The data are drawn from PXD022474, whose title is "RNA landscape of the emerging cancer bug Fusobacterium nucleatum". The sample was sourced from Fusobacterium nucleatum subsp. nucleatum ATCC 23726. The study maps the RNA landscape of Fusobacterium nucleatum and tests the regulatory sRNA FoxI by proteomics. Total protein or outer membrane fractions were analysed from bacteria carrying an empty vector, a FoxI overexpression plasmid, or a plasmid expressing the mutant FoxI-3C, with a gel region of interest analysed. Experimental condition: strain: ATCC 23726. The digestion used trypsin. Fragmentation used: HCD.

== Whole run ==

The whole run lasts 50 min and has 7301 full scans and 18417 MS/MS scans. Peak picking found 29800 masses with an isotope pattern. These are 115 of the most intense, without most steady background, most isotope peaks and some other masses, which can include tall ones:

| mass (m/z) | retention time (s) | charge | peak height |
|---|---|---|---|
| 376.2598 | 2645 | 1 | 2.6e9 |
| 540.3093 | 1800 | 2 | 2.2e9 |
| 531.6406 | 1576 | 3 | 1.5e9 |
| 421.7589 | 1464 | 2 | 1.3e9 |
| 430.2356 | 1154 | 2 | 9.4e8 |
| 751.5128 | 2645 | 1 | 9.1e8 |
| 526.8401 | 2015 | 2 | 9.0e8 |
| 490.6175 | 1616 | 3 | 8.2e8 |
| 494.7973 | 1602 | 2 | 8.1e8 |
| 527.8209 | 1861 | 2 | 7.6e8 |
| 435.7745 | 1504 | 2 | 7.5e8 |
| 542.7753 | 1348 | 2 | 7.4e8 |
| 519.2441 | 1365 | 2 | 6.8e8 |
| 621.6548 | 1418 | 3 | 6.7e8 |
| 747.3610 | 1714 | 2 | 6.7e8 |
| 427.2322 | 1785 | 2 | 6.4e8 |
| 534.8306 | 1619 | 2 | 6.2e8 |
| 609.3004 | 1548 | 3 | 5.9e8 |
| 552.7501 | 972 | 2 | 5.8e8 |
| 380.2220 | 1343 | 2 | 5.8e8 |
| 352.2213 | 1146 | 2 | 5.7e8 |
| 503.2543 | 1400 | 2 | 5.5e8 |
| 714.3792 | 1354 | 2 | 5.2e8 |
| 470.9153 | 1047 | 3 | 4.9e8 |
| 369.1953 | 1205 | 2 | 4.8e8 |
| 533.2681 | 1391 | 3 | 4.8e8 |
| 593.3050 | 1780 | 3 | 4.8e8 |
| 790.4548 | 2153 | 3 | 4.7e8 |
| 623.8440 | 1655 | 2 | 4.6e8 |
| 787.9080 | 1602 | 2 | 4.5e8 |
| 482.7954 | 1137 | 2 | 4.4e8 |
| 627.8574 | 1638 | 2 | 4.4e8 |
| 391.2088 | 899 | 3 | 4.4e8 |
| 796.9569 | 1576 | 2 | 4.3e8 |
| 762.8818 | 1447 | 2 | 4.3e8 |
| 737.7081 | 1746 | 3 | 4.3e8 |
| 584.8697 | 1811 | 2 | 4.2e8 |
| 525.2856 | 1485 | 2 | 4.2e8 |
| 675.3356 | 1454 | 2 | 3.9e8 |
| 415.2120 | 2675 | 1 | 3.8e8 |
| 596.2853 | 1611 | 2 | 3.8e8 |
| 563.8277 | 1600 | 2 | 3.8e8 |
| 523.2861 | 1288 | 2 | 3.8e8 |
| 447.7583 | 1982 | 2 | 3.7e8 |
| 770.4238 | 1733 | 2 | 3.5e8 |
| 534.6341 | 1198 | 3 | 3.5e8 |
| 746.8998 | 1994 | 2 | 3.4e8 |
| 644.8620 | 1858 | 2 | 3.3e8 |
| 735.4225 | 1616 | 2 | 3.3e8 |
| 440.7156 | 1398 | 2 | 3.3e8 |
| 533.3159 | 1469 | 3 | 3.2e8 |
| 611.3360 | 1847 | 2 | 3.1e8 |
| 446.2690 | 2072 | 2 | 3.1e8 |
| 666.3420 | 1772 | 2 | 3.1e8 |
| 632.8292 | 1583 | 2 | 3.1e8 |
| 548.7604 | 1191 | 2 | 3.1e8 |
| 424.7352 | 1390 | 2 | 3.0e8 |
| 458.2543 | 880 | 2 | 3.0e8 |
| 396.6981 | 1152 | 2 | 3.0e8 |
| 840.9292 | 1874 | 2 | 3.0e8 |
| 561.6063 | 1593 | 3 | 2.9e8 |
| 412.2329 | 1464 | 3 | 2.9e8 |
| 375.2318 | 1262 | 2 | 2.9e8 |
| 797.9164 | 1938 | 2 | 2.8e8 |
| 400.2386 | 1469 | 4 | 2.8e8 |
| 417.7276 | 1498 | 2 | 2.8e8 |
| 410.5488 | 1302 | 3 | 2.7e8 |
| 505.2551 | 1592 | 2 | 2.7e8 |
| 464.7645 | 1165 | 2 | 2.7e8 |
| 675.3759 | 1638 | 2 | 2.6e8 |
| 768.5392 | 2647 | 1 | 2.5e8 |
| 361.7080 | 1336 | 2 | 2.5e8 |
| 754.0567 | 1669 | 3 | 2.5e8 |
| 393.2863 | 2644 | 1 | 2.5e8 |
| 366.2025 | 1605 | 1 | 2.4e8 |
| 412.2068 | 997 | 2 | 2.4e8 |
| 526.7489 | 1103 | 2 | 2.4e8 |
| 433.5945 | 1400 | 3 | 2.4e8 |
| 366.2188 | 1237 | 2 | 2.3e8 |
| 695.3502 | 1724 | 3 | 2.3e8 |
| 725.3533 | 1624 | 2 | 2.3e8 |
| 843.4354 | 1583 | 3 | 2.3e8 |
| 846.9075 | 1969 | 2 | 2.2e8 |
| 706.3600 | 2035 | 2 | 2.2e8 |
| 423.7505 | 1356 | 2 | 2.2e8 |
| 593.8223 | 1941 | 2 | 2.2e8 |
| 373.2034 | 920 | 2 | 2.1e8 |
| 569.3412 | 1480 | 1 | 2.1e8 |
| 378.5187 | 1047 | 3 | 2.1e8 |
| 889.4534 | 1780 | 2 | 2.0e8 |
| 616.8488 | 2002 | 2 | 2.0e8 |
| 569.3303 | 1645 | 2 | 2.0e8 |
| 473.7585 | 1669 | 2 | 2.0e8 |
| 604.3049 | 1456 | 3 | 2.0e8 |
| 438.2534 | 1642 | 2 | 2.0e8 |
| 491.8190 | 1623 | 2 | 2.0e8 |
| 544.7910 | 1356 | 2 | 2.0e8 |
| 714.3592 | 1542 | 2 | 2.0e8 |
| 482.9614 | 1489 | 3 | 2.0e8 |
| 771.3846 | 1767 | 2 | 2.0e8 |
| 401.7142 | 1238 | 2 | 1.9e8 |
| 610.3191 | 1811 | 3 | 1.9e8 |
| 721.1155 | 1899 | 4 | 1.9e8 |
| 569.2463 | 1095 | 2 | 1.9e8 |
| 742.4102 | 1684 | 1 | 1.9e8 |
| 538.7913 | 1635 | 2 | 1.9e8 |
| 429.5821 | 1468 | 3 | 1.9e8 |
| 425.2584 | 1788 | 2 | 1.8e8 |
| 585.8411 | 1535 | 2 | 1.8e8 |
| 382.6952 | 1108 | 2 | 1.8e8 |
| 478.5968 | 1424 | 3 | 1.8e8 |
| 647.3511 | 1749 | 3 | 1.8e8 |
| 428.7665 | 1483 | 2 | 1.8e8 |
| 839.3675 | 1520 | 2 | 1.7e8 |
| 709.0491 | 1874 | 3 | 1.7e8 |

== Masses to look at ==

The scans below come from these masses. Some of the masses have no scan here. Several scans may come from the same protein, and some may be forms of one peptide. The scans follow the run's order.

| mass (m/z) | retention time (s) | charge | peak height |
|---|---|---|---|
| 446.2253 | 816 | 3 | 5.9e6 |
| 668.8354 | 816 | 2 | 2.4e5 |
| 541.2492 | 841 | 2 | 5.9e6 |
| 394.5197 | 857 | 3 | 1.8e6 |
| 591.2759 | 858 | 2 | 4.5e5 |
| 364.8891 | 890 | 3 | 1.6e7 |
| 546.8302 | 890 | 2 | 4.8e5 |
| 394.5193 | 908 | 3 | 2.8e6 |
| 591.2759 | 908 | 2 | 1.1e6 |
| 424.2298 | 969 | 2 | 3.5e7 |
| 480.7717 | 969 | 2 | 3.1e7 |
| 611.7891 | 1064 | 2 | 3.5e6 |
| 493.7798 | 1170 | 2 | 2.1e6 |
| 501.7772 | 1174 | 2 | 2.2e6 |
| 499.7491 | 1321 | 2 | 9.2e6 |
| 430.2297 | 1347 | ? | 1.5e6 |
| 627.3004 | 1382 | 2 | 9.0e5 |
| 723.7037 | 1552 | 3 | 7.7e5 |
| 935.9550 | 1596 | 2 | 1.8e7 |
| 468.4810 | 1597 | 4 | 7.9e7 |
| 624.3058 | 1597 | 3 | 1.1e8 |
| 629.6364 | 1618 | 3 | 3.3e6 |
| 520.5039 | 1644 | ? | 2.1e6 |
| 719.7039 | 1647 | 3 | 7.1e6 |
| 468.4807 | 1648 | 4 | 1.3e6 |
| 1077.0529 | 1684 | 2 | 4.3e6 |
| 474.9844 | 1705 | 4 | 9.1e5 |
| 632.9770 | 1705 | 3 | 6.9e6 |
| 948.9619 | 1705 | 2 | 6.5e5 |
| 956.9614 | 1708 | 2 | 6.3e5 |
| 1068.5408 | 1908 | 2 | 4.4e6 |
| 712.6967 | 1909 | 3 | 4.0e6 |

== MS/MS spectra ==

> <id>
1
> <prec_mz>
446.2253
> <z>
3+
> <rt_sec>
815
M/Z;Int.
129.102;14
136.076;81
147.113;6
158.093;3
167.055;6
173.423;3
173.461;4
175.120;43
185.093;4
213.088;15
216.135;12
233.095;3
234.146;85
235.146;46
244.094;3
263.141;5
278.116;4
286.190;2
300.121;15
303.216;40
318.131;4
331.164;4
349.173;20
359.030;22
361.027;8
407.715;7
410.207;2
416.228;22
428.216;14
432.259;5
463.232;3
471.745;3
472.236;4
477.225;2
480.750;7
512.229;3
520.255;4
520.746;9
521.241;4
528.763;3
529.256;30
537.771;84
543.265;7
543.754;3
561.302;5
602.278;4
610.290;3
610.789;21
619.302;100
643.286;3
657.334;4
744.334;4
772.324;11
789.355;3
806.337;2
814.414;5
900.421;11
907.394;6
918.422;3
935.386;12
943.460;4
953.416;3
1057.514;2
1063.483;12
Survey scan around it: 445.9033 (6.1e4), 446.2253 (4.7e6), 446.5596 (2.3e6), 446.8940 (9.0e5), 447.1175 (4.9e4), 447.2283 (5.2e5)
Candidate sequences:
#1 VYNENREEKR (0.99)
Peak identities:
y1: 175.120
y2: 303.216
y3: 432.259
y4: 561.302
y6^2+: 416.228
y7^2+: 480.750
y8^2+: 537.771
y9^2+: 619.302
b2: 263.141
y1-NH3: 158.093
y2-NH3: 286.190
y6-NH3: 814.414
y6-NH3^2+: 407.715
y7-NH3: 943.460
y7-H2O^2+: 471.745
y7-NH3^2+: 472.236
y8-NH3: 1057.514
y8-H2O^2+: 528.763
y8-NH3^2+: 529.256
y9-NH3^2+: 610.789
a2: 235.146
internal-NE: 244.094
internal-YN: 278.116
immonium Y: 136.076

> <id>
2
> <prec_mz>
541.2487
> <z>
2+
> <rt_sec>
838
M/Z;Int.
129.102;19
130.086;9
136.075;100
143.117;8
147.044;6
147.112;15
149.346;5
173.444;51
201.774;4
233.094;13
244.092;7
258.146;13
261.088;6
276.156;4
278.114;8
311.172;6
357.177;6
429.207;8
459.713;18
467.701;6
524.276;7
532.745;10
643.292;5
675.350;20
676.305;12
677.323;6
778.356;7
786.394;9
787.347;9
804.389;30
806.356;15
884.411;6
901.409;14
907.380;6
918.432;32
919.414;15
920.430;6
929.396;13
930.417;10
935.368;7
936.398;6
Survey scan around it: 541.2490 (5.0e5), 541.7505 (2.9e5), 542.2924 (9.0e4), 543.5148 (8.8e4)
Candidate sequences:
#1 YNENREEK (0.99)
Peak identities:
y1: 147.112
y2: 276.156
y5: 675.350
y6: 804.389
y7: 918.432
y7^2+: 459.713
b2: 278.114
b6: 806.356
b7: 935.368
y1-H2O: 129.102
y1-NH3: 130.086
y2-H2O: 258.146
y6-NH3: 787.347
y7-NH3: 901.409
b2-NH3: 261.088
p-NH3^2+: 532.745
internal-NE: 244.092
immonium Y: 136.075

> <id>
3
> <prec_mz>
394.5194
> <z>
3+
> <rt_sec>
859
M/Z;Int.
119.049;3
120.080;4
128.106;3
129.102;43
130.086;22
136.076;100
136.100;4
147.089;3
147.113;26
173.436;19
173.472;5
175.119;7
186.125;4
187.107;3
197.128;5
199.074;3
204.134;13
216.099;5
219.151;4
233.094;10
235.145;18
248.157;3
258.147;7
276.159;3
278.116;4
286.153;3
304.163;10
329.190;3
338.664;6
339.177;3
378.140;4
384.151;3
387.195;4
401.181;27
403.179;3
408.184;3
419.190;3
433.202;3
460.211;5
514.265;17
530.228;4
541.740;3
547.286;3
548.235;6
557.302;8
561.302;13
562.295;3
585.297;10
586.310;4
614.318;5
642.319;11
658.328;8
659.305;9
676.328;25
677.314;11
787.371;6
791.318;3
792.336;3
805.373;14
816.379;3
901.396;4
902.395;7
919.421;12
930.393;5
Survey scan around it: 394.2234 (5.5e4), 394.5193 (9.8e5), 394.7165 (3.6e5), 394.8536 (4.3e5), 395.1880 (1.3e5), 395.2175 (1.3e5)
Against scan 1, this peptide measures about 155.12 Da lighter. Shifted by that mass, divided by the ion's charge: that scan's y6^2+ to 338.664 (y5^2+ here), y8^2+ to 460.211 (y7^2+ here), y9^2+ to 541.740 (y8^2+ here).
Candidate sequences:
#1 VYNEN(+0.98)REEK (0.99)
Peak identities:
y1: 147.113
y2: 276.159
y4: 561.302
y5: 676.328
y5^2+: 338.664
y6: 805.373
y7: 919.421
y7^2+: 460.211
y8^2+: 541.740
y1-H2O: 129.102
y1-NH3: 130.086
y2-H2O: 258.147
y3-H2O: 387.195
y5-H2O: 658.328
y5-NH3: 659.305
y6-H2O: 787.371
y7-H2O: 901.396
y7-NH3: 902.395
a2: 235.145
internal-YN: 278.116
internal-RE: 286.153
internal-EN(+0.98)R: 401.181
immonium Y: 136.076

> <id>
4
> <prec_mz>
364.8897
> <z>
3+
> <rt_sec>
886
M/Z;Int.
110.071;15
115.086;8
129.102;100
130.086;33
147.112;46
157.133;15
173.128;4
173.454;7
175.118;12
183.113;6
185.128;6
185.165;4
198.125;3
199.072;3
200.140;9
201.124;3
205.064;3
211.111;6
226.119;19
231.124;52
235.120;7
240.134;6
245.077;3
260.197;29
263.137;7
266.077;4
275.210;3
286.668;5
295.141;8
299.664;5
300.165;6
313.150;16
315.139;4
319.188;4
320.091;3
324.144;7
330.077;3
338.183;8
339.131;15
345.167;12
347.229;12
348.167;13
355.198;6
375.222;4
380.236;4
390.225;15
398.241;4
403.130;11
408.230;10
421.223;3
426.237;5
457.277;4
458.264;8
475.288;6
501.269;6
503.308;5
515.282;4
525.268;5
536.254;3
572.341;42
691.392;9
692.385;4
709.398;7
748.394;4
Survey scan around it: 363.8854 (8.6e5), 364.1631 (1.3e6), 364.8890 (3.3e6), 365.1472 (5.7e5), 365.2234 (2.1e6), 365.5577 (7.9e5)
Candidate sequences:
#1 LAAKHPQSIK (0.99)
Peak identities:
y1: 147.112
y2: 260.197
y3: 347.229
y4: 475.288
y5: 572.341
y5^2+: 286.668
y6: 709.398
y6^2+: 355.198
b2: 185.128
y1-H2O: 129.102
y1-NH3: 130.086
y4-H2O: 457.277
y4-NH3: 458.264
y6-H2O: 691.392
b5-H2O: 503.308
b8-H2O^2+: 408.230
a2: 157.133
internal-PQS-H2O: 295.141
internal-PQS: 313.150
internal-PQSI: 426.237
immonium H: 110.071

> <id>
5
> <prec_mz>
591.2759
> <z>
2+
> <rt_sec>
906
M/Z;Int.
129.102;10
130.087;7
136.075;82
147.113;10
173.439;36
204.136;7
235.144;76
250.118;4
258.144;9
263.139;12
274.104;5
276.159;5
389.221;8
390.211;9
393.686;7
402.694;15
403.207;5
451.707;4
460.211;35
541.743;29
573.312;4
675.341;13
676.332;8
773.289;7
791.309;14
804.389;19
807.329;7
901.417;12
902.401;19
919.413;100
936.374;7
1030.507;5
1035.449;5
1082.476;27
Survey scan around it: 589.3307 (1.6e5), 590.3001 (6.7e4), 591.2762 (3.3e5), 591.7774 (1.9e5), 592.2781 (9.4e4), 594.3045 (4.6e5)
The same neutral mass as scan 3, at another charge. A modification may sit on another residue here, which would move the fragments between the two sites. Shared peaks include that scan's y1, y2, y7, y7^2+ and y8^2+.
Candidate sequences:
#1 VYN(+0.98)ENREEK (0.99)
Peak identities:
y1: 147.113
y2: 276.159
y5: 675.341
y6: 804.389
y6^2+: 402.694
y7: 919.413
y7^2+: 460.211
y8: 1082.476
y8^2+: 541.743
b2: 263.139
b8: 1035.449
y1-H2O: 129.102
y1-NH3: 130.087
y2-H2O: 258.144
y6-H2O^2+: 393.686
y7-H2O: 901.417
y7-NH3: 902.401
a2: 235.144
immonium Y: 136.075

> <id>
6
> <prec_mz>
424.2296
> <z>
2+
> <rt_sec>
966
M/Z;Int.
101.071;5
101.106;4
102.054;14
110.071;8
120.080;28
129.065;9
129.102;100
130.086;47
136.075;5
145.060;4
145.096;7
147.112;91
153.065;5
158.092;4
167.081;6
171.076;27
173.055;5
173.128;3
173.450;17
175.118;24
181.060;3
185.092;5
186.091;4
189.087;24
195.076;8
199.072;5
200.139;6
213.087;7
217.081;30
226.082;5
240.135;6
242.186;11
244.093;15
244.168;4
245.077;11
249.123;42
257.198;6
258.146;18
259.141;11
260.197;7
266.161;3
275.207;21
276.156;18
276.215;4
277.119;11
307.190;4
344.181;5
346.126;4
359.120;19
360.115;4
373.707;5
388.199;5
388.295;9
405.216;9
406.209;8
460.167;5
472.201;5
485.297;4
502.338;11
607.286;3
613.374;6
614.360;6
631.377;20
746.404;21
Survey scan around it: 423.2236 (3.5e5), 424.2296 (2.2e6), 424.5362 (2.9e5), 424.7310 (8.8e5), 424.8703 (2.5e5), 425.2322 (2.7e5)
Candidate sequences:
#1 TDENLKK (0.99)
Peak identities:
y1: 147.112
y2: 275.207
y3: 388.295
y4: 502.338
y5: 631.377
y6: 746.404
y6^2+: 373.707
b2: 217.081
b3: 346.126
b4: 460.167
y1-H2O: 129.102
y1-NH3: 130.086
y2-H2O: 257.198
y5-H2O: 613.374
y5-NH3: 614.360
y5-H2O^2+: 307.190
b2-H2O: 199.072
a2: 189.087
internal-DEN: 359.120
internal-DENL: 472.201
immonium K: 101.106
immonium E: 102.054

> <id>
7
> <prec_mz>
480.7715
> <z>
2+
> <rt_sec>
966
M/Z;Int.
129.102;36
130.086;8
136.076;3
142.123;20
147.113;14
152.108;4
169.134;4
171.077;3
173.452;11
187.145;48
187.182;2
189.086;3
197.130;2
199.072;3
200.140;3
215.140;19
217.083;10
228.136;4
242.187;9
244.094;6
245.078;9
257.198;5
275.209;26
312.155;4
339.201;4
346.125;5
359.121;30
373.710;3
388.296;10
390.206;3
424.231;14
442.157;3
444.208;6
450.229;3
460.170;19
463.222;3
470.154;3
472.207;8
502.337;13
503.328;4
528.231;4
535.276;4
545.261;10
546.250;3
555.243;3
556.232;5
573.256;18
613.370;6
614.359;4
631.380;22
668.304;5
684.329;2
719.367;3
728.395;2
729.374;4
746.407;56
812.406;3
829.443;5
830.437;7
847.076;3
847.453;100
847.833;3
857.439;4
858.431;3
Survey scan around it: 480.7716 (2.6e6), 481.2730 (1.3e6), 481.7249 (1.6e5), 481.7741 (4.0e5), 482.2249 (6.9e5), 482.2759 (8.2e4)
Against scan 6, the neutral mass is about 113.08 Da heavier. The two peak together, so the shorter may have broken off the longer in the ion source. The peaks in common include scan 6's y1, y2, y3, y4, y5, y6 and y6^2+. Moved by the same mass: that scan's b4 to 573.256 (b5 here).
Candidate sequences:
#1 ITDENLKK (0.99)
Peak identities:
y1: 147.113
y2: 275.209
y3: 388.296
y4: 502.337
y5: 631.380
y6: 746.407
y6^2+: 373.710
y7: 847.453
y7^2+: 424.231
b2: 215.140
b5: 573.256
y1-H2O: 129.102
y1-NH3: 130.086
y2-H2O: 257.198
y5-H2O: 613.370
y5-NH3: 614.359
y6-H2O: 728.395
y6-NH3: 729.374
y7-H2O: 829.443
b2-H2O: 197.130
b3-H2O: 312.155
b5-H2O: 555.243
b5-NH3: 556.232
a2: 187.145
a5: 545.261
internal-TD-CO: 189.086
internal-TD-H2O: 199.072
internal-NL-CO: 200.140
internal-TD: 217.083
internal-NL: 228.136
internal-LK: 242.187
internal-EN: 244.094
internal-DE: 245.078
internal-TDE: 346.125
internal-DEN: 359.121
internal-TDEN: 460.170
internal-DENL: 472.207

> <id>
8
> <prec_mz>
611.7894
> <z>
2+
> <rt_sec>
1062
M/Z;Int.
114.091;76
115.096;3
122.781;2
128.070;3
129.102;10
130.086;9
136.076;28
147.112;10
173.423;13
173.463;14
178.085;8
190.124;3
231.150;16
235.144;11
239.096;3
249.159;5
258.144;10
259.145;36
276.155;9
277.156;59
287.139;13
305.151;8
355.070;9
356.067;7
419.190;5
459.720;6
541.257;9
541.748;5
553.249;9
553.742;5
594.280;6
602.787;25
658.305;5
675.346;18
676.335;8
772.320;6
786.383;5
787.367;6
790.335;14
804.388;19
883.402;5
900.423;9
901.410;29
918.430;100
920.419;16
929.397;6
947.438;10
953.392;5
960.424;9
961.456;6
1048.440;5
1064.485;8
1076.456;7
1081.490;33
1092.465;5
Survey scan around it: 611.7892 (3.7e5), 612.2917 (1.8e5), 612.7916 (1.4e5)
Compared with scan 5, this peptide measures about 41.03 Da heavier. Recurring here: that scan's y1, y2, y5 and y6. Shifted by that mass: that scan's b8 to 1076.456.
Candidate sequences:
#1 (+42.01)-VYNENREEK (0.80)
Peak identities:
y1: 147.112
y2: 276.155
y5: 675.346
y6: 804.388
y7: 918.430
y7^2+: 459.720
y8: 1081.490
y8^2+: 541.257
b2: 305.151
b3: 419.190
b7: 947.438
b8: 1076.456
y1-H2O: 129.102
y1-NH3: 130.086
y2-H2O: 258.144
y5-NH3: 658.305
y6-H2O: 786.383
y6-NH3: 787.367
y7-H2O: 900.423
y7-NH3: 901.410
y8-NH3: 1064.485
b2-H2O: 287.139
b7-H2O: 929.397
a1: 114.091
a2: 277.156
p-H2O^2+: 602.787
immonium Y: 136.076
a1 13C: 115.096

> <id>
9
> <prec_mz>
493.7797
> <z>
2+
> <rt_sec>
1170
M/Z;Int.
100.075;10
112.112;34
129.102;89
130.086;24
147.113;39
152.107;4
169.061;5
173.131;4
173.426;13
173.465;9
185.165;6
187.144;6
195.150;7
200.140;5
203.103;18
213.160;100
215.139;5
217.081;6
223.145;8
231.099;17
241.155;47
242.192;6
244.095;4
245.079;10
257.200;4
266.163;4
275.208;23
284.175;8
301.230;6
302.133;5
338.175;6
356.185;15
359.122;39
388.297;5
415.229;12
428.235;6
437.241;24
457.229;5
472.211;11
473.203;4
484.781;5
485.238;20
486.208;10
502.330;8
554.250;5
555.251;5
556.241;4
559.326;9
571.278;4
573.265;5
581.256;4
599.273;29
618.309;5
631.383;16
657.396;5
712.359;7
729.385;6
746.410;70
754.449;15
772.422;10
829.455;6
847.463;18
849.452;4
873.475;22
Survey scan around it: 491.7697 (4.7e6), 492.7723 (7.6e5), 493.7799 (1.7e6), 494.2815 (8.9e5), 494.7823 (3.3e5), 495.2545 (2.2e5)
Against scan 7, this peptide measures about 26.02 Da heavier. Recurring here: that scan's y1, y2, y3, y4, y5, y6 and y7. Shifted by that mass: scan 7's b2 to 241.155, b5 to 599.273.
Candidate sequences:
#1 (+26.02)-ITDENLKK (0.55)
Peak identities:
y1: 147.113
y2: 275.208
y3: 388.297
y4: 502.330
y5: 631.383
y6: 746.410
y7: 847.463
b2: 241.155
b3: 356.185
b4: 485.238
b5: 599.273
b6: 712.359
y1-H2O: 129.102
y1-NH3: 130.086
y2-H2O: 257.200
y6-NH3: 729.385
y7-H2O: 829.455
y7-H2O^2+: 415.229
b2-H2O: 223.145
b3-H2O: 338.175
b5-H2O: 581.256
a1: 112.112
a2: 213.160
a5: 571.278
p-H2O^2+: 484.781
internal-EN: 244.095
internal-DE: 245.079
internal-DEN: 359.122
internal-DENL: 472.211

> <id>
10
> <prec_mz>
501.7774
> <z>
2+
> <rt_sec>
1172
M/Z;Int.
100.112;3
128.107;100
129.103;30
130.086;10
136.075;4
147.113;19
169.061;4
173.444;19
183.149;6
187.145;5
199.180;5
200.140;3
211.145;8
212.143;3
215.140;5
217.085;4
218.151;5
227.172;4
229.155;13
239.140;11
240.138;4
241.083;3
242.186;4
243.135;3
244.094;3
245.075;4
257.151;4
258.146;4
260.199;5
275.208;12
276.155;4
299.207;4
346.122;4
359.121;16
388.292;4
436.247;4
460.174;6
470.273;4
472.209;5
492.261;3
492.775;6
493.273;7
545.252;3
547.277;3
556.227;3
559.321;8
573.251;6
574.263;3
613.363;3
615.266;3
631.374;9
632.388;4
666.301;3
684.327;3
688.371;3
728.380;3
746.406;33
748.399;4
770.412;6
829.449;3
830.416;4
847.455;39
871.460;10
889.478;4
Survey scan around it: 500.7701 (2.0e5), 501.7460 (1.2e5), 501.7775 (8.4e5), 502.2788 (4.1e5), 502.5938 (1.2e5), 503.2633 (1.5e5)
Against scan 7, this peptide measures about 42.01 Da heavier. Shared peaks include that scan's y1, y2, y3, y5, y6 and y7. Moved by the same mass: scan 7's b2 to 257.151, b5 to 615.266.
Candidate sequences:
#1 (+42.01)-ITDENLKK (0.85)
Peak identities:
y1: 147.113
y2: 275.208
y3: 388.292
y5: 631.374
y6: 746.406
y7: 847.455
b2: 257.151
b5: 615.266
y1-H2O: 129.103
y1-NH3: 130.086
y5-H2O: 613.363
y7-H2O: 829.449
b2-H2O: 239.140
a1: 128.107
a2: 229.155
p-H2O^2+: 492.775
internal-LK: 242.186
internal-EN: 244.094
internal-DE: 245.075
internal-DEN: 359.121
p-H2O^2+ 13C: 493.273

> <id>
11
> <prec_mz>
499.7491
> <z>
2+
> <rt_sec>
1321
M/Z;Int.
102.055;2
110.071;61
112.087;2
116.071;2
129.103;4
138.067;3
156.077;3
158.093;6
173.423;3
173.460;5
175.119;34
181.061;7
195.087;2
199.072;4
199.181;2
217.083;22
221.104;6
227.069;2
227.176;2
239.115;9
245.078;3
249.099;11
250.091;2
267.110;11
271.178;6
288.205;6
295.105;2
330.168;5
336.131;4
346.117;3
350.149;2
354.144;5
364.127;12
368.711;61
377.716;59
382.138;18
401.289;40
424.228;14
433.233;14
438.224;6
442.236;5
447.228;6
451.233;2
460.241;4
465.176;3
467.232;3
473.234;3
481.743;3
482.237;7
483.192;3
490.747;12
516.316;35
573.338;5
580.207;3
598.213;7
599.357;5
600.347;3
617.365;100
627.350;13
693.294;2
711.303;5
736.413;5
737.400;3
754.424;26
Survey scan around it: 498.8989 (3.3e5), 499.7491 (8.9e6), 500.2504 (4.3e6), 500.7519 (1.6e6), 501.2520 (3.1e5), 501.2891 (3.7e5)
Candidate sequences:
#1 DEHTDLLR (0.99)
Peak identities:
y1: 175.119
y2: 288.205
y3: 401.289
y4: 516.316
y5: 617.365
y6: 754.424
y6^2+: 377.716
y7^2+: 442.236
b2: 245.078
b3: 382.138
b5: 598.213
b6: 711.303
y1-NH3: 158.093
y2-NH3: 271.178
y5-H2O: 599.357
y6-H2O: 736.413
y6-NH3: 737.400
y6-H2O^2+: 368.711
y7-H2O^2+: 433.233
b2-H2O: 227.069
b3-H2O: 364.127
b4-H2O: 465.176
b5-H2O: 580.207
b6-H2O: 693.294
a2: 217.083
a3: 354.144
p-H2O^2+: 490.747
internal-LL-CO: 199.181
internal-HT-H2O: 221.104
internal-LL: 227.176
internal-HT: 239.115
internal-EH-H2O: 249.099
internal-EH: 267.110
internal-TDL: 330.168
immonium E: 102.055
immonium H: 110.071
immonium R-NH3: 112.087

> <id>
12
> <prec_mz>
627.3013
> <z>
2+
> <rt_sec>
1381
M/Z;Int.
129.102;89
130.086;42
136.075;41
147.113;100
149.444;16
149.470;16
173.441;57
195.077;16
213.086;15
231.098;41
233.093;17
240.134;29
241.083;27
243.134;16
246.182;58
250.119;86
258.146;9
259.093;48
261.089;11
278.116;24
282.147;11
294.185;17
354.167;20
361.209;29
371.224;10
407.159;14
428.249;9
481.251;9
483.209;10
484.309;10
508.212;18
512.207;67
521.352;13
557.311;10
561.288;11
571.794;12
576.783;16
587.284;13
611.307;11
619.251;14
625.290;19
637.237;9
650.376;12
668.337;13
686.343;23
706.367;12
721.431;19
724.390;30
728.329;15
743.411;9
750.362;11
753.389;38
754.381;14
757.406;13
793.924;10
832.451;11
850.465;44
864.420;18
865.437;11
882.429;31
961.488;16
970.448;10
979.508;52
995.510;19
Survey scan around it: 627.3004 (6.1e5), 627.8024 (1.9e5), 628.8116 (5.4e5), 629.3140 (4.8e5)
Candidate sequences:
#1 EELEKIC(+47.98)DVK (0.90)
Peak identities:
y1: 147.113
y2: 246.182
y3: 361.209
y4: 512.207
y5: 625.290
y6: 753.389
y7: 882.429
y8: 995.510
b2: 259.093
y1-H2O: 129.102
y1-NH3: 130.086
y7-H2O: 864.420
b2-H2O: 241.083
b3-H2O: 354.167
b4-H2O: 483.209
b5-H2O: 611.307
b6-H2O: 724.390
a2: 231.098
internal-KIC(+47.98)D: 508.212

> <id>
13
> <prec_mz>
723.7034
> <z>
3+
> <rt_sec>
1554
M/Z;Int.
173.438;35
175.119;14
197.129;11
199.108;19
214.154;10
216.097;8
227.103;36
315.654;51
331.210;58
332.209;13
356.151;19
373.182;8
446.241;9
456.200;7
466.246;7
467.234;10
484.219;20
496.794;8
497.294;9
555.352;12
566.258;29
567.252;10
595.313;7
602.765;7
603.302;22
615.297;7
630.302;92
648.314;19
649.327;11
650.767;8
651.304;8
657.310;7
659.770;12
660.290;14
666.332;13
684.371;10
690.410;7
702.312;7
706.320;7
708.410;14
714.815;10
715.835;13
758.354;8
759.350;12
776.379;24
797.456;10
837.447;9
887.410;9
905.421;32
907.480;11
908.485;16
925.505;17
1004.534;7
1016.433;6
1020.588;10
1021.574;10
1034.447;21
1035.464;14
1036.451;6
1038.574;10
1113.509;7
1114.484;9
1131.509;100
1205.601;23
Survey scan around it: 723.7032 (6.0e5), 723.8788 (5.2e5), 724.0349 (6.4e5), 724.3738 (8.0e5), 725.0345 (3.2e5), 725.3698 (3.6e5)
Candidate sequences:
#1 QLNQKLEALPEEQW(+15.99)DGVR (0.90)
Peak identities:
y1: 175.119
y3: 331.210
y4: 446.241
y5: 648.314
y6: 776.379
y7: 905.421
y8: 1034.447
y9: 1131.509
y9^2+: 566.258
b8: 925.505
b9: 1038.574
y5-H2O: 630.302
y5-H2O^2+: 315.654
y6-H2O: 758.354
y6-NH3: 759.350
y7-H2O: 887.410
y8-H2O: 1016.433
y9-H2O: 1113.509
y9-NH3: 1114.484
b4-H2O: 466.246
b4-NH3: 467.234
b5-NH3: 595.313
b6-NH3: 708.410
b7-NH3: 837.447
b8-NH3: 908.485
b9-H2O: 1020.588
b9-NH3: 1021.574
a2: 214.154
internal-PE-CO: 199.108
internal-PE: 227.103

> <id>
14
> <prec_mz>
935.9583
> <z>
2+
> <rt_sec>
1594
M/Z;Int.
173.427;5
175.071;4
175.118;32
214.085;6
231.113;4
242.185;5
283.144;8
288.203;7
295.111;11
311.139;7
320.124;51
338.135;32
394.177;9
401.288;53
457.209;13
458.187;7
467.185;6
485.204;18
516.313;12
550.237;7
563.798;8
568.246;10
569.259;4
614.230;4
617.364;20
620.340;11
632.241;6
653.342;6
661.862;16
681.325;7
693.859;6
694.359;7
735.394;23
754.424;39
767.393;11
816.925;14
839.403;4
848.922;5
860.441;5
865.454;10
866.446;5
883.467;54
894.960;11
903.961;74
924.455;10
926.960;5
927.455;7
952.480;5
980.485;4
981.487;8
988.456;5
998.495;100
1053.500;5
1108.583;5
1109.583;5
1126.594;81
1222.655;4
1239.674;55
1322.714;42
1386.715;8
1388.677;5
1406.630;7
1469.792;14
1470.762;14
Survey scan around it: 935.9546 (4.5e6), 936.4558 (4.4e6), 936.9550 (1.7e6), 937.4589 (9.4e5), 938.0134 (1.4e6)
Against scan 11, the neutral mass is about 872.42 Da heavier. Shared peaks include scan 11's y1, y2, y3, y4, y5 and y6.
Candidate sequences:
#1 SSYFM(+15.99)LKDEHTDLLR (0.99)
Peak identities:
y1: 175.118
y2: 288.203
y3: 401.288
y4: 516.313
y5: 617.364
y6: 754.424
y7: 883.467
y8: 998.495
y9: 1126.594
y9^2+: 563.798
y10: 1239.674
y10^2+: 620.340
y11: 1386.715
y11^2+: 693.859
y12^2+: 767.393
y13^2+: 848.922
b2: 175.071
b3: 338.135
b4: 485.204
b5: 632.241
b8: 988.456
y7-H2O: 865.454
y7-NH3: 866.446
y8-H2O: 980.485
y9-H2O: 1108.583
y10-NH3: 1222.655
y11-CH4SO: 1322.714
y11-CH4SO^2+: 661.862
y12-CH4SO^2+: 735.394
y13-CH4SO^2+: 816.925
b3-H2O: 320.124
b5-CH4SO: 568.246
b5-H2O: 614.230
b6-CH4SO: 681.325
b8-CH4SO: 924.455
b12-CH4SO: 1406.630
a4: 457.209
p-CH4SO^2+: 903.961
p-H2O^2+: 926.960
internal-LK: 242.185
internal-YF-CO: 283.144
internal-FM(+15.99): 295.111
internal-YF: 311.139
y11^2+ 13C: 694.359
p-H2O^2+ 13C: 927.455
y9-H2O 13C: 1109.583

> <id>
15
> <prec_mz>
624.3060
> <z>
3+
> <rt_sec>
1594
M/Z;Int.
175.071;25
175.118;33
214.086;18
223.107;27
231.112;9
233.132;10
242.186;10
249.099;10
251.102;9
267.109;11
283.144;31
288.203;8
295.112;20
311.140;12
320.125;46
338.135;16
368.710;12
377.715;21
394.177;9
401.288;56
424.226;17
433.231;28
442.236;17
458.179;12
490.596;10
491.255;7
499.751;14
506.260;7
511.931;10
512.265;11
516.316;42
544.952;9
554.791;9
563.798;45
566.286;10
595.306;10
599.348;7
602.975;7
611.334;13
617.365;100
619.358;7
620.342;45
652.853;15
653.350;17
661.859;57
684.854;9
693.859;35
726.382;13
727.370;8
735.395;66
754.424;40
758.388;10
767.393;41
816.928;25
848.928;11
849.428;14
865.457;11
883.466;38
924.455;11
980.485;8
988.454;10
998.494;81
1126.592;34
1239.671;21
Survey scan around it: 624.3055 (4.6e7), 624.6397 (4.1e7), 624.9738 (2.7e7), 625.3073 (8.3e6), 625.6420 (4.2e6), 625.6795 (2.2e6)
The same neutral mass as scan 14, at another charge and at about the same time. The peaks in common include that scan's y8, y9, y9^2+, y10, y10^2+, y11^2+, y12^2+ and y13^2+.
Candidate sequences:
#1 SSYFM(+15.99)LKDEHTDLLR (0.99)
Peak identities:
y1: 175.118
y2: 288.203
y3: 401.288
y4: 516.316
y5: 617.365
y6: 754.424
y6^2+: 377.715
y7: 883.466
y7^2+: 442.236
y8: 998.494
y8^2+: 499.751
y9: 1126.592
y9^2+: 563.798
y10: 1239.671
y10^2+: 620.342
y11^2+: 693.859
y12^2+: 767.393
y12^3+: 511.931
y13^2+: 848.928
y13^3+: 566.286
b2: 175.071
b3: 338.135
b8: 988.454
y5-H2O: 599.348
y6-H2O^2+: 368.710
y7-H2O: 865.457
y7-H2O^2+: 433.231
y8-H2O: 980.485
y9-H2O^2+: 554.791
y10-H2O^2+: 611.334
y11-CH4SO^2+: 661.859
y11-H2O^2+: 684.854
y12-CH4SO^2+: 735.395
y12-H2O^2+: 758.388
y13-CH4SO^2+: 816.928
b3-H2O: 320.125
b8-CH4SO: 924.455
p-CH4SO^3+: 602.975
internal-SY-CO: 223.107
internal-LK: 242.186
internal-EH-H2O: 249.099
internal-SY: 251.102
internal-EH: 267.109
internal-YF-CO: 283.144
internal-FM(+15.99): 295.112
internal-YF: 311.140
internal-YFM(+15.99): 458.179
y12^3+ 13C: 512.265
y13^2+ 13C: 849.428

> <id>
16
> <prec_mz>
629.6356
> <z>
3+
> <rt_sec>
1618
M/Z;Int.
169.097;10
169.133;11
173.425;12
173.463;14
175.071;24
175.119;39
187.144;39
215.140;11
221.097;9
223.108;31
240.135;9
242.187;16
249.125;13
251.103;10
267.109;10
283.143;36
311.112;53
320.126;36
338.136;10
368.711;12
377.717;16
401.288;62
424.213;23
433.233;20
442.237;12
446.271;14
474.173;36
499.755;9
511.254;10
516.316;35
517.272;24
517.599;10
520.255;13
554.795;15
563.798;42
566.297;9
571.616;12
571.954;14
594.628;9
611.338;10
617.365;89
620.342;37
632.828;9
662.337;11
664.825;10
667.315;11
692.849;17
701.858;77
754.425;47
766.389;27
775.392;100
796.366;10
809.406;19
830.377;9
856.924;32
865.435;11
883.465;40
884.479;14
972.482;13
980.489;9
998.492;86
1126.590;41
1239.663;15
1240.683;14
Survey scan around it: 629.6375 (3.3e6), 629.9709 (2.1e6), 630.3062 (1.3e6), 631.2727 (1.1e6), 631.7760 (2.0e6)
Against scan 14, the neutral mass is about 15.98 Da heavier. Recurring here: that scan's y4, y5, y6, y7, y8, y9, y9^2+ and y10^2+. Shifted by that mass, divided by the ion's charge: scan 14's y11^2+ to 701.858, y12^2+ to 775.392, y13^2+ to 856.924.
Candidate sequences:
#1 SSYFM(+31.99)LKDEHTDLLR (0.90)
Peak identities:
y1: 175.119
y3: 401.288
y4: 516.316
y5: 617.365
y6: 754.425
y6^2+: 377.717
y7: 883.465
y7^2+: 442.237
y8: 998.492
y8^2+: 499.755
y9: 1126.590
y9^2+: 563.798
y10^2+: 620.342
y11^2+: 701.858
y12^2+: 775.392
y13^2+: 856.924
y13^3+: 571.616
b2: 175.071
b3: 338.136
y6-H2O^2+: 368.711
y7-H2O^2+: 433.233
y8-H2O: 980.489
y9-H2O^2+: 554.795
y10-H2O^2+: 611.338
y11-H2O^2+: 692.849
y12-H2O^2+: 766.389
b3-H2O: 320.126
internal-SY-CO: 223.108
internal-LK: 242.187
internal-SY: 251.103
internal-EH: 267.109
internal-YFM(+31.99): 474.173
y13^3+ 13C: 571.954

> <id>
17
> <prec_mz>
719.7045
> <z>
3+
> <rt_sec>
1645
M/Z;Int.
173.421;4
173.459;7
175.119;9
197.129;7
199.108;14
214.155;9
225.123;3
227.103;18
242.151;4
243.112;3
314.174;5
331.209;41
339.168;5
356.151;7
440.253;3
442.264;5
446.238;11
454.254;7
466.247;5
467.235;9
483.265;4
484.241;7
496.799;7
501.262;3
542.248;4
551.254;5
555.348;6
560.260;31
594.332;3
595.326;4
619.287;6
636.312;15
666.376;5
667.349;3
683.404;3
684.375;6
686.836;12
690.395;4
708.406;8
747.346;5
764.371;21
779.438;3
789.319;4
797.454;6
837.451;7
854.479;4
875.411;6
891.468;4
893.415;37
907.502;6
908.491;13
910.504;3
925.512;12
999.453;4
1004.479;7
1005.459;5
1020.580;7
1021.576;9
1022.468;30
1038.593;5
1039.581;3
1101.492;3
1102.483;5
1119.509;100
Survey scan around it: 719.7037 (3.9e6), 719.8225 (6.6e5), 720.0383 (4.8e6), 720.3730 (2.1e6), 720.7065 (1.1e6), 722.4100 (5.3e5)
Relative to scan 13, the neutral mass is about 12.00 Da lighter. The peaks in common include that scan's b8, b9, y1, y3 and y4. Shifted by that mass: scan 13's y5 to 636.312, y6 to 764.371, y7 to 893.415, y8 to 1022.468, y9 to 1119.509.
Candidate sequences:
#1 QLNQKLEALPEEQW(+3.99)DGVR (0.90)
Peak identities:
y1: 175.119
y3: 331.209
y4: 446.238
y5: 636.312
y6: 764.371
y7: 893.415
y8: 1022.468
y9: 1119.509
y9^2+: 560.260
b2: 242.151
b7: 854.479
b8: 925.512
b9: 1038.593
y5-NH3: 619.287
y6-NH3: 747.346
y7-H2O: 875.411
y9-H2O: 1101.492
y9-NH3: 1102.483
y9-H2O^2+: 551.254
b2-NH3: 225.123
b3-NH3: 339.168
b4-H2O: 466.247
b5-H2O: 594.332
b5-NH3: 595.326
b6-NH3: 708.406
b7-NH3: 837.451
b8-H2O: 907.502
b8-NH3: 908.491
b8-H2O^2+: 454.254
b9-H2O: 1020.580
b9-NH3: 1021.576
a2: 214.155
internal-PE-CO: 199.108
internal-PE: 227.103
internal-LEA: 314.174
internal-KLEA: 442.264

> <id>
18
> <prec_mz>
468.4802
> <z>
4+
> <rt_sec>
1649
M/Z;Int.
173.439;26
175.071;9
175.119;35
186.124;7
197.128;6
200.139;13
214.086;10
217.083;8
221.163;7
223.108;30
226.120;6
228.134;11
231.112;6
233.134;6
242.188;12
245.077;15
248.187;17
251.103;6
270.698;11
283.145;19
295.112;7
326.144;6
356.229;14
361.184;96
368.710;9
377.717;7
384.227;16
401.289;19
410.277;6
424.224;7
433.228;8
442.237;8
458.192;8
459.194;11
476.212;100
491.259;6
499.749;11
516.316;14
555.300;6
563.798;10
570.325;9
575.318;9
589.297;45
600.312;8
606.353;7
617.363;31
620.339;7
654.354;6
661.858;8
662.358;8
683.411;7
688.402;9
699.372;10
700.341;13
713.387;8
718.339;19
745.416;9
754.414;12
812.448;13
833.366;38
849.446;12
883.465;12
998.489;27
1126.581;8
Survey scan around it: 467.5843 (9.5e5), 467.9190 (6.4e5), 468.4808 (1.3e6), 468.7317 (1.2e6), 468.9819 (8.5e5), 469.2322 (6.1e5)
The same neutral mass as scan 15, in a different charge state. The peaks in common include scan 15's y6^2+, y7, y7^2+, y8, y8^2+, y9, y9^2+ and y10^2+.
Candidate sequences:
#1 SSYFM(+15.99)LKDEHTDLLR (0.99)
Peak identities:
y1: 175.119
y3: 401.289
y4: 516.316
y5: 617.363
y6: 754.414
y6^2+: 377.717
y7: 883.465
y7^2+: 442.237
y8: 998.489
y8^2+: 499.749
y9: 1126.581
y9^2+: 563.798
y10^2+: 620.339
b2: 175.071
y6-H2O^2+: 368.710
y7-H2O^2+: 433.228

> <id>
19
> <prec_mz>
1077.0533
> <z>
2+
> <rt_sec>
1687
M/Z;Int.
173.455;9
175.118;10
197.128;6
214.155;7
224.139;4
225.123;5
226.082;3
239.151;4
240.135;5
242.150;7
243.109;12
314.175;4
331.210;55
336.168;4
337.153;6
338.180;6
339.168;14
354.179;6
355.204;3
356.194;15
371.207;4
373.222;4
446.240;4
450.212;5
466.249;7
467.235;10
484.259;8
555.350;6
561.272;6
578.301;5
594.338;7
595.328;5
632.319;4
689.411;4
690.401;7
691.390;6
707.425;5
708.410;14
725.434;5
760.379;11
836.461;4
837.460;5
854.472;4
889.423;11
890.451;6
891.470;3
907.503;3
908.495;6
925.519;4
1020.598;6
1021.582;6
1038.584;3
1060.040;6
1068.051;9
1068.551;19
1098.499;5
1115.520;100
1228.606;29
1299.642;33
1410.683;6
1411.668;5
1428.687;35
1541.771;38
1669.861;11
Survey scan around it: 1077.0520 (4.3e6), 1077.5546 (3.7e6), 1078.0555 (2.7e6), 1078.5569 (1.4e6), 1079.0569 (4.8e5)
Compared with scan 17, the neutral mass is about 4.00 Da lighter. Shared peaks include that scan's b2, b7, b8, y1, y3 and y4. Shifted by that mass: that scan's y5 to 632.319, y6 to 760.379, y7 to 889.423, y9 to 1115.520.
Candidate sequences:
#1 QLNQKLEALPEEQWDGVR (0.99)
Peak identities:
y1: 175.118
y3: 331.210
y4: 446.240
y5: 632.319
y6: 760.379
y7: 889.423
y9: 1115.520
y10: 1228.606
y11: 1299.642
y12: 1428.687
y13: 1541.771
y14: 1669.861
b2: 242.150
b3: 356.194
b4: 484.259
b6: 725.434
b7: 854.472
b8: 925.519
y9-NH3: 1098.499
y12-H2O: 1410.683
y12-NH3: 1411.668
b2-H2O: 224.139
b2-NH3: 225.123
b3-H2O: 338.180
b3-NH3: 339.168
b4-H2O: 466.249
b5-H2O: 594.338
b5-NH3: 595.328
b6-H2O: 707.425
b6-NH3: 708.410
b7-H2O: 836.461
b7-NH3: 837.460
b8-H2O: 907.503
b8-NH3: 908.495
b9-H2O: 1020.598
b9-NH3: 1021.582
a2: 214.155
p-H2O^2+: 1068.051
p-NH3^2+: 1068.551
internal-NQ: 243.109
internal-LEA: 314.175
internal-NQK: 371.207

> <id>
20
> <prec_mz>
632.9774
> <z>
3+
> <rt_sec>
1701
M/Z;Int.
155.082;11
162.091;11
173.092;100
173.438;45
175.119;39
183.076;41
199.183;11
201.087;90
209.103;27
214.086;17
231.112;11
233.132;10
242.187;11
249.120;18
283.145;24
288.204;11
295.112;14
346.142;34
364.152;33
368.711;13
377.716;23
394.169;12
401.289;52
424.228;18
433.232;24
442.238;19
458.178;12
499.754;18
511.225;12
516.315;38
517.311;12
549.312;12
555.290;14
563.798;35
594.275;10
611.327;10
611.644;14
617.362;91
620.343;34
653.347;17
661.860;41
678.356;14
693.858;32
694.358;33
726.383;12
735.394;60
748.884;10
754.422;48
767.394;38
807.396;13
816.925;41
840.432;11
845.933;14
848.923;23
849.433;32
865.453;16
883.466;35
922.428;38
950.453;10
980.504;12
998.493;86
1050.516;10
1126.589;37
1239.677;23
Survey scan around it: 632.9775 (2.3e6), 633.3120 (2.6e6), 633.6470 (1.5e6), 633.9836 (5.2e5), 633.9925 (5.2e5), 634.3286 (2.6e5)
Compared with scan 14, this peptide measures about 26.01 Da heavier. Shared peaks include scan 14's y8, y9, y9^2+, y10, y10^2+, y11^2+, y12^2+ and y13^2+. Moved by the same mass: scan 14's b3 to 364.152, b4 to 511.225.
Candidate sequences:
#1 (+26.02)-SSYFM(+15.99)LKDEHTDLLR (0.90)
Peak identities:
y1: 175.119
y2: 288.204
y3: 401.289
y4: 516.315
y5: 617.362
y6: 754.422
y6^2+: 377.716
y7: 883.466
y7^2+: 442.238
y8: 998.493
y8^2+: 499.754
y9: 1126.589
y9^2+: 563.798
y10: 1239.677
y10^2+: 620.343
y11^2+: 693.858
y12^2+: 767.394
y13^2+: 848.923
b2: 201.087
b3: 364.152
b4: 511.225
y6-H2O^2+: 368.711
y7-H2O: 865.453
y7-H2O^2+: 433.232
y9-NH3^2+: 555.290
y10-H2O^2+: 611.327
y11-CH4SO^2+: 661.860
y12-CH4SO^2+: 735.394
y13-CH4SO^2+: 816.925
b2-H2O: 183.076
b3-H2O: 346.142
a2: 173.092
p-CH4SO^3+: 611.644
internal-LK: 242.187
internal-FM(+15.99): 295.112
internal-YFM(+15.99): 458.178
y11^2+ 13C: 694.358

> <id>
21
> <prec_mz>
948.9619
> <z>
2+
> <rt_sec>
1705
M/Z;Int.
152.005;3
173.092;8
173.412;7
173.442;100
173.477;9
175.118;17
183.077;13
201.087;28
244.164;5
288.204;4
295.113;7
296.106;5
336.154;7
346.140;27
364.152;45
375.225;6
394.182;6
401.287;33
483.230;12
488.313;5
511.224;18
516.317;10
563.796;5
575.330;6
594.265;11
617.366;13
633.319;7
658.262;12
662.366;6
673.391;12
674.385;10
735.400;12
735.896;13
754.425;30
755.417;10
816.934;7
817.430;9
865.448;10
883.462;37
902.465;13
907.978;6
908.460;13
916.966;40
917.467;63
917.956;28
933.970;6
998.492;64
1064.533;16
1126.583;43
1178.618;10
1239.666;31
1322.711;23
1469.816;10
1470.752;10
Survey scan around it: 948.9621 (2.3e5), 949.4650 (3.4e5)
The same neutral mass as scan 20, at another charge and at about the same time. Recurring here: scan 20's y4, y5, y6, y7, y8, y9, y9^2+ and y10.
Candidate sequences:
#1 (+26.02)-SSYFM(+15.99)LKDEHTDLLR (0.90)
Peak identities:
y1: 175.118
y2: 288.204
y3: 401.287
y4: 516.317
y5: 617.366
y6: 754.425
y7: 883.462
y8: 998.492
y9: 1126.583
y9^2+: 563.796
y10: 1239.666
b2: 201.087
b3: 364.152
b4: 511.224
b5: 658.262
y7-H2O: 865.448
y11-CH4SO: 1322.711
b2-H2O: 183.077
b3-H2O: 346.140
a2: 173.092
a3: 336.154
p-CH4SO^2+: 916.966
internal-FM(+15.99): 295.113
p-CH4SO^2+ 13C: 917.467

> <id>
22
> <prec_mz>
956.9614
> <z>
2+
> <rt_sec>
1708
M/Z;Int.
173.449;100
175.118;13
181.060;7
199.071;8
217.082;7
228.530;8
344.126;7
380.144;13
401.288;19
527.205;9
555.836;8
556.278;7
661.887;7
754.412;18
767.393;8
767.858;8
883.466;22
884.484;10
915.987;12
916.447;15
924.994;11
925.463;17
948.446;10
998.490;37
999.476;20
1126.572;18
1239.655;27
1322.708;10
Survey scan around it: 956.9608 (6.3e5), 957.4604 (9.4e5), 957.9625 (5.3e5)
Relative to scan 14, the neutral mass is about 42.01 Da heavier. Shared peaks include that scan's y1, y3, y6, y7, y8, y9, y10 and y12^2+. Moved by the same mass: scan 14's b2 to 217.082, b3 to 380.144, b4 to 527.205.
Candidate sequences:
#1 (+42.01)-SSYFM(+15.99)LKDEHTDLLR (0.90)
Peak identities:
y1: 175.118
y3: 401.288
y6: 754.412
y7: 883.466
y8: 998.490
y9: 1126.572
y10: 1239.655
y12^2+: 767.393
b2: 217.082
b3: 380.144
b4: 527.205
y11-CH4SO: 1322.708
b2-H2O: 199.071
p-NH3^2+: 948.446

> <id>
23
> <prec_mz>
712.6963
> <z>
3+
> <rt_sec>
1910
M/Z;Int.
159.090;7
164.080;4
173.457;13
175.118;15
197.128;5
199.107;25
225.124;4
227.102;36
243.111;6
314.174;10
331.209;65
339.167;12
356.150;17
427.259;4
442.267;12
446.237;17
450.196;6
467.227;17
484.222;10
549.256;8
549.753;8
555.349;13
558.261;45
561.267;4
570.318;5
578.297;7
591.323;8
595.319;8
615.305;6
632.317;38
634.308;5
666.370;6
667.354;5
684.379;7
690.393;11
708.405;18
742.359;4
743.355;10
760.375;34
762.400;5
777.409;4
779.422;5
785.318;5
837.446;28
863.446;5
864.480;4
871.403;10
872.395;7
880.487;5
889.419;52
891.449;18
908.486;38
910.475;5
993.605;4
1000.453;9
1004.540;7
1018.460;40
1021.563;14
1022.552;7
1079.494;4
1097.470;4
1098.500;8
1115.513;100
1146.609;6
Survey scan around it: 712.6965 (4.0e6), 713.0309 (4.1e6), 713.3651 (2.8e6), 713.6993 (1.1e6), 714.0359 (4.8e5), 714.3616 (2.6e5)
Compared with scan 19, the neutral mass is about 17.02 Da lighter. Shared peaks include that scan's y1, y3, y4, y5, y6, y7 and y9. Moved by the same mass: that scan's b2 to 225.124, b3 to 339.167, b4 to 467.227, b6 to 708.405, b7 to 837.446.
Candidate sequences:
#1 (-17.03)-QLNQKLEALPEEQWDGVR (0.99)
Peak identities:
y1: 175.118
y3: 331.209
y4: 446.237
y5: 632.317
y6: 760.375
y7: 889.419
y8: 1018.460
y9: 1115.513
y9^2+: 558.261
b2: 225.124
b3: 339.167
b4: 467.227
b5: 595.319
b6: 708.405
b7: 837.446
b8: 908.486
b9: 1021.563
y6-H2O: 742.359
y6-NH3: 743.355
y7-H2O: 871.403
y7-NH3: 872.395
y8-H2O: 1000.453
y9-H2O^2+: 549.256
y9-NH3^2+: 549.753
b4-NH3: 450.196
b5-NH3: 578.297
b6-H2O: 690.393
b9-NH3: 1004.540
a2: 197.128
a8: 880.487
internal-PE-CO: 199.107
internal-PE: 227.102
internal-NQ: 243.111
internal-LEA: 314.174
internal-LEAL: 427.259
internal-KLEA: 442.267
immonium W: 159.090

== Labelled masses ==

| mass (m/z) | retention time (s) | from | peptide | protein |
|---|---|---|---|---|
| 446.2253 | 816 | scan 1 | VYNENREEKR | hgdB |
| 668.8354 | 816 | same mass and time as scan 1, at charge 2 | VYNENREEKR | hgdB |
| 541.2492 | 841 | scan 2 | YNENREEK | hgdB |
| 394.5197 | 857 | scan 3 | VYNEN(+0.98)REEK | hgdB |
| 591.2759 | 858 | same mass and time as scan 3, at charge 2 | VYNEN(+0.98)REEK | hgdB |
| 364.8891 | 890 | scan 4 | LAAKHPQSIK | hgdB |
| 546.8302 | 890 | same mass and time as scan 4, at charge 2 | LAAKHPQSIK | hgdB |
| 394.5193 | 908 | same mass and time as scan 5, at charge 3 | VYN(+0.98)ENREEK | hgdB |
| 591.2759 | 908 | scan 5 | VYN(+0.98)ENREEK | hgdB |
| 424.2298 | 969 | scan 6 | TDENLKK | hgdB |
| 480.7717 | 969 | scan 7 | ITDENLKK | hgdB |
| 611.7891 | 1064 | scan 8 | (+42.01)-VYNENREEK (uncertain) | hgdB, if the peptide is right |
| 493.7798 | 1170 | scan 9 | (+26.02)-ITDENLKK (uncertain) | hgdB, if the peptide is right |
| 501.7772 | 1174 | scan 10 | (+42.01)-ITDENLKK | hgdB |
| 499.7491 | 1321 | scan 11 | DEHTDLLR | hgdB |
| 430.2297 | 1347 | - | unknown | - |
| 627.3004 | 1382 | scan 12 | EELEKIC(+47.98)DVK | hgdB |
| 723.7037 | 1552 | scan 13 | QLNQKLEALPEEQW(+15.99)DGVR | hgdB |
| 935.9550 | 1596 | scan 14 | SSYFM(+15.99)LKDEHTDLLR | hgdB |
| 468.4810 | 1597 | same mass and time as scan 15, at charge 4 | SSYFM(+15.99)LKDEHTDLLR | hgdB |
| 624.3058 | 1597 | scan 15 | SSYFM(+15.99)LKDEHTDLLR | hgdB |
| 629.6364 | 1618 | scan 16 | SSYFM(+31.99)LKDEHTDLLR | hgdB |
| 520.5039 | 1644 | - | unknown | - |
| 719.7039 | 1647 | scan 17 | QLNQKLEALPEEQW(+3.99)DGVR | hgdB |
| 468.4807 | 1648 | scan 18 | SSYFM(+15.99)LKDEHTDLLR | hgdB |
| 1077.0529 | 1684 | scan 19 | QLNQKLEALPEEQWDGVR | hgdB |
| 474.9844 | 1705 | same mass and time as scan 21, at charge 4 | (+26.02)-SSYFM(+15.99)LKDEHTDLLR | hgdB |
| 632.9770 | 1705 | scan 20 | (+26.02)-SSYFM(+15.99)LKDEHTDLLR | hgdB |
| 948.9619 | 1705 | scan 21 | (+26.02)-SSYFM(+15.99)LKDEHTDLLR | hgdB |
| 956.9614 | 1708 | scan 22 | (+42.01)-SSYFM(+15.99)LKDEHTDLLR | hgdB |
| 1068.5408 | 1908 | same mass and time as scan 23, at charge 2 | (-17.03)-QLNQKLEALPEEQWDGVR | hgdB |
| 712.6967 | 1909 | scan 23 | (-17.03)-QLNQKLEALPEEQWDGVR | hgdB |

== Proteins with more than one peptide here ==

- Scans 1, 2, 3, 4, 5, 6, 7, 10, 11, 12, 13, 14, 15, 16, 17, 18, 19, 20, 21, 22 and 23: 10 peptides of 2-hydroxyglutaryl-CoA dehydratase D-component (hgdB, D5RC19). These scans cover residues 148-165, 169-178, 183-192 and 202-234 of its 382 residues. Scans 8 and 9 may belong here too.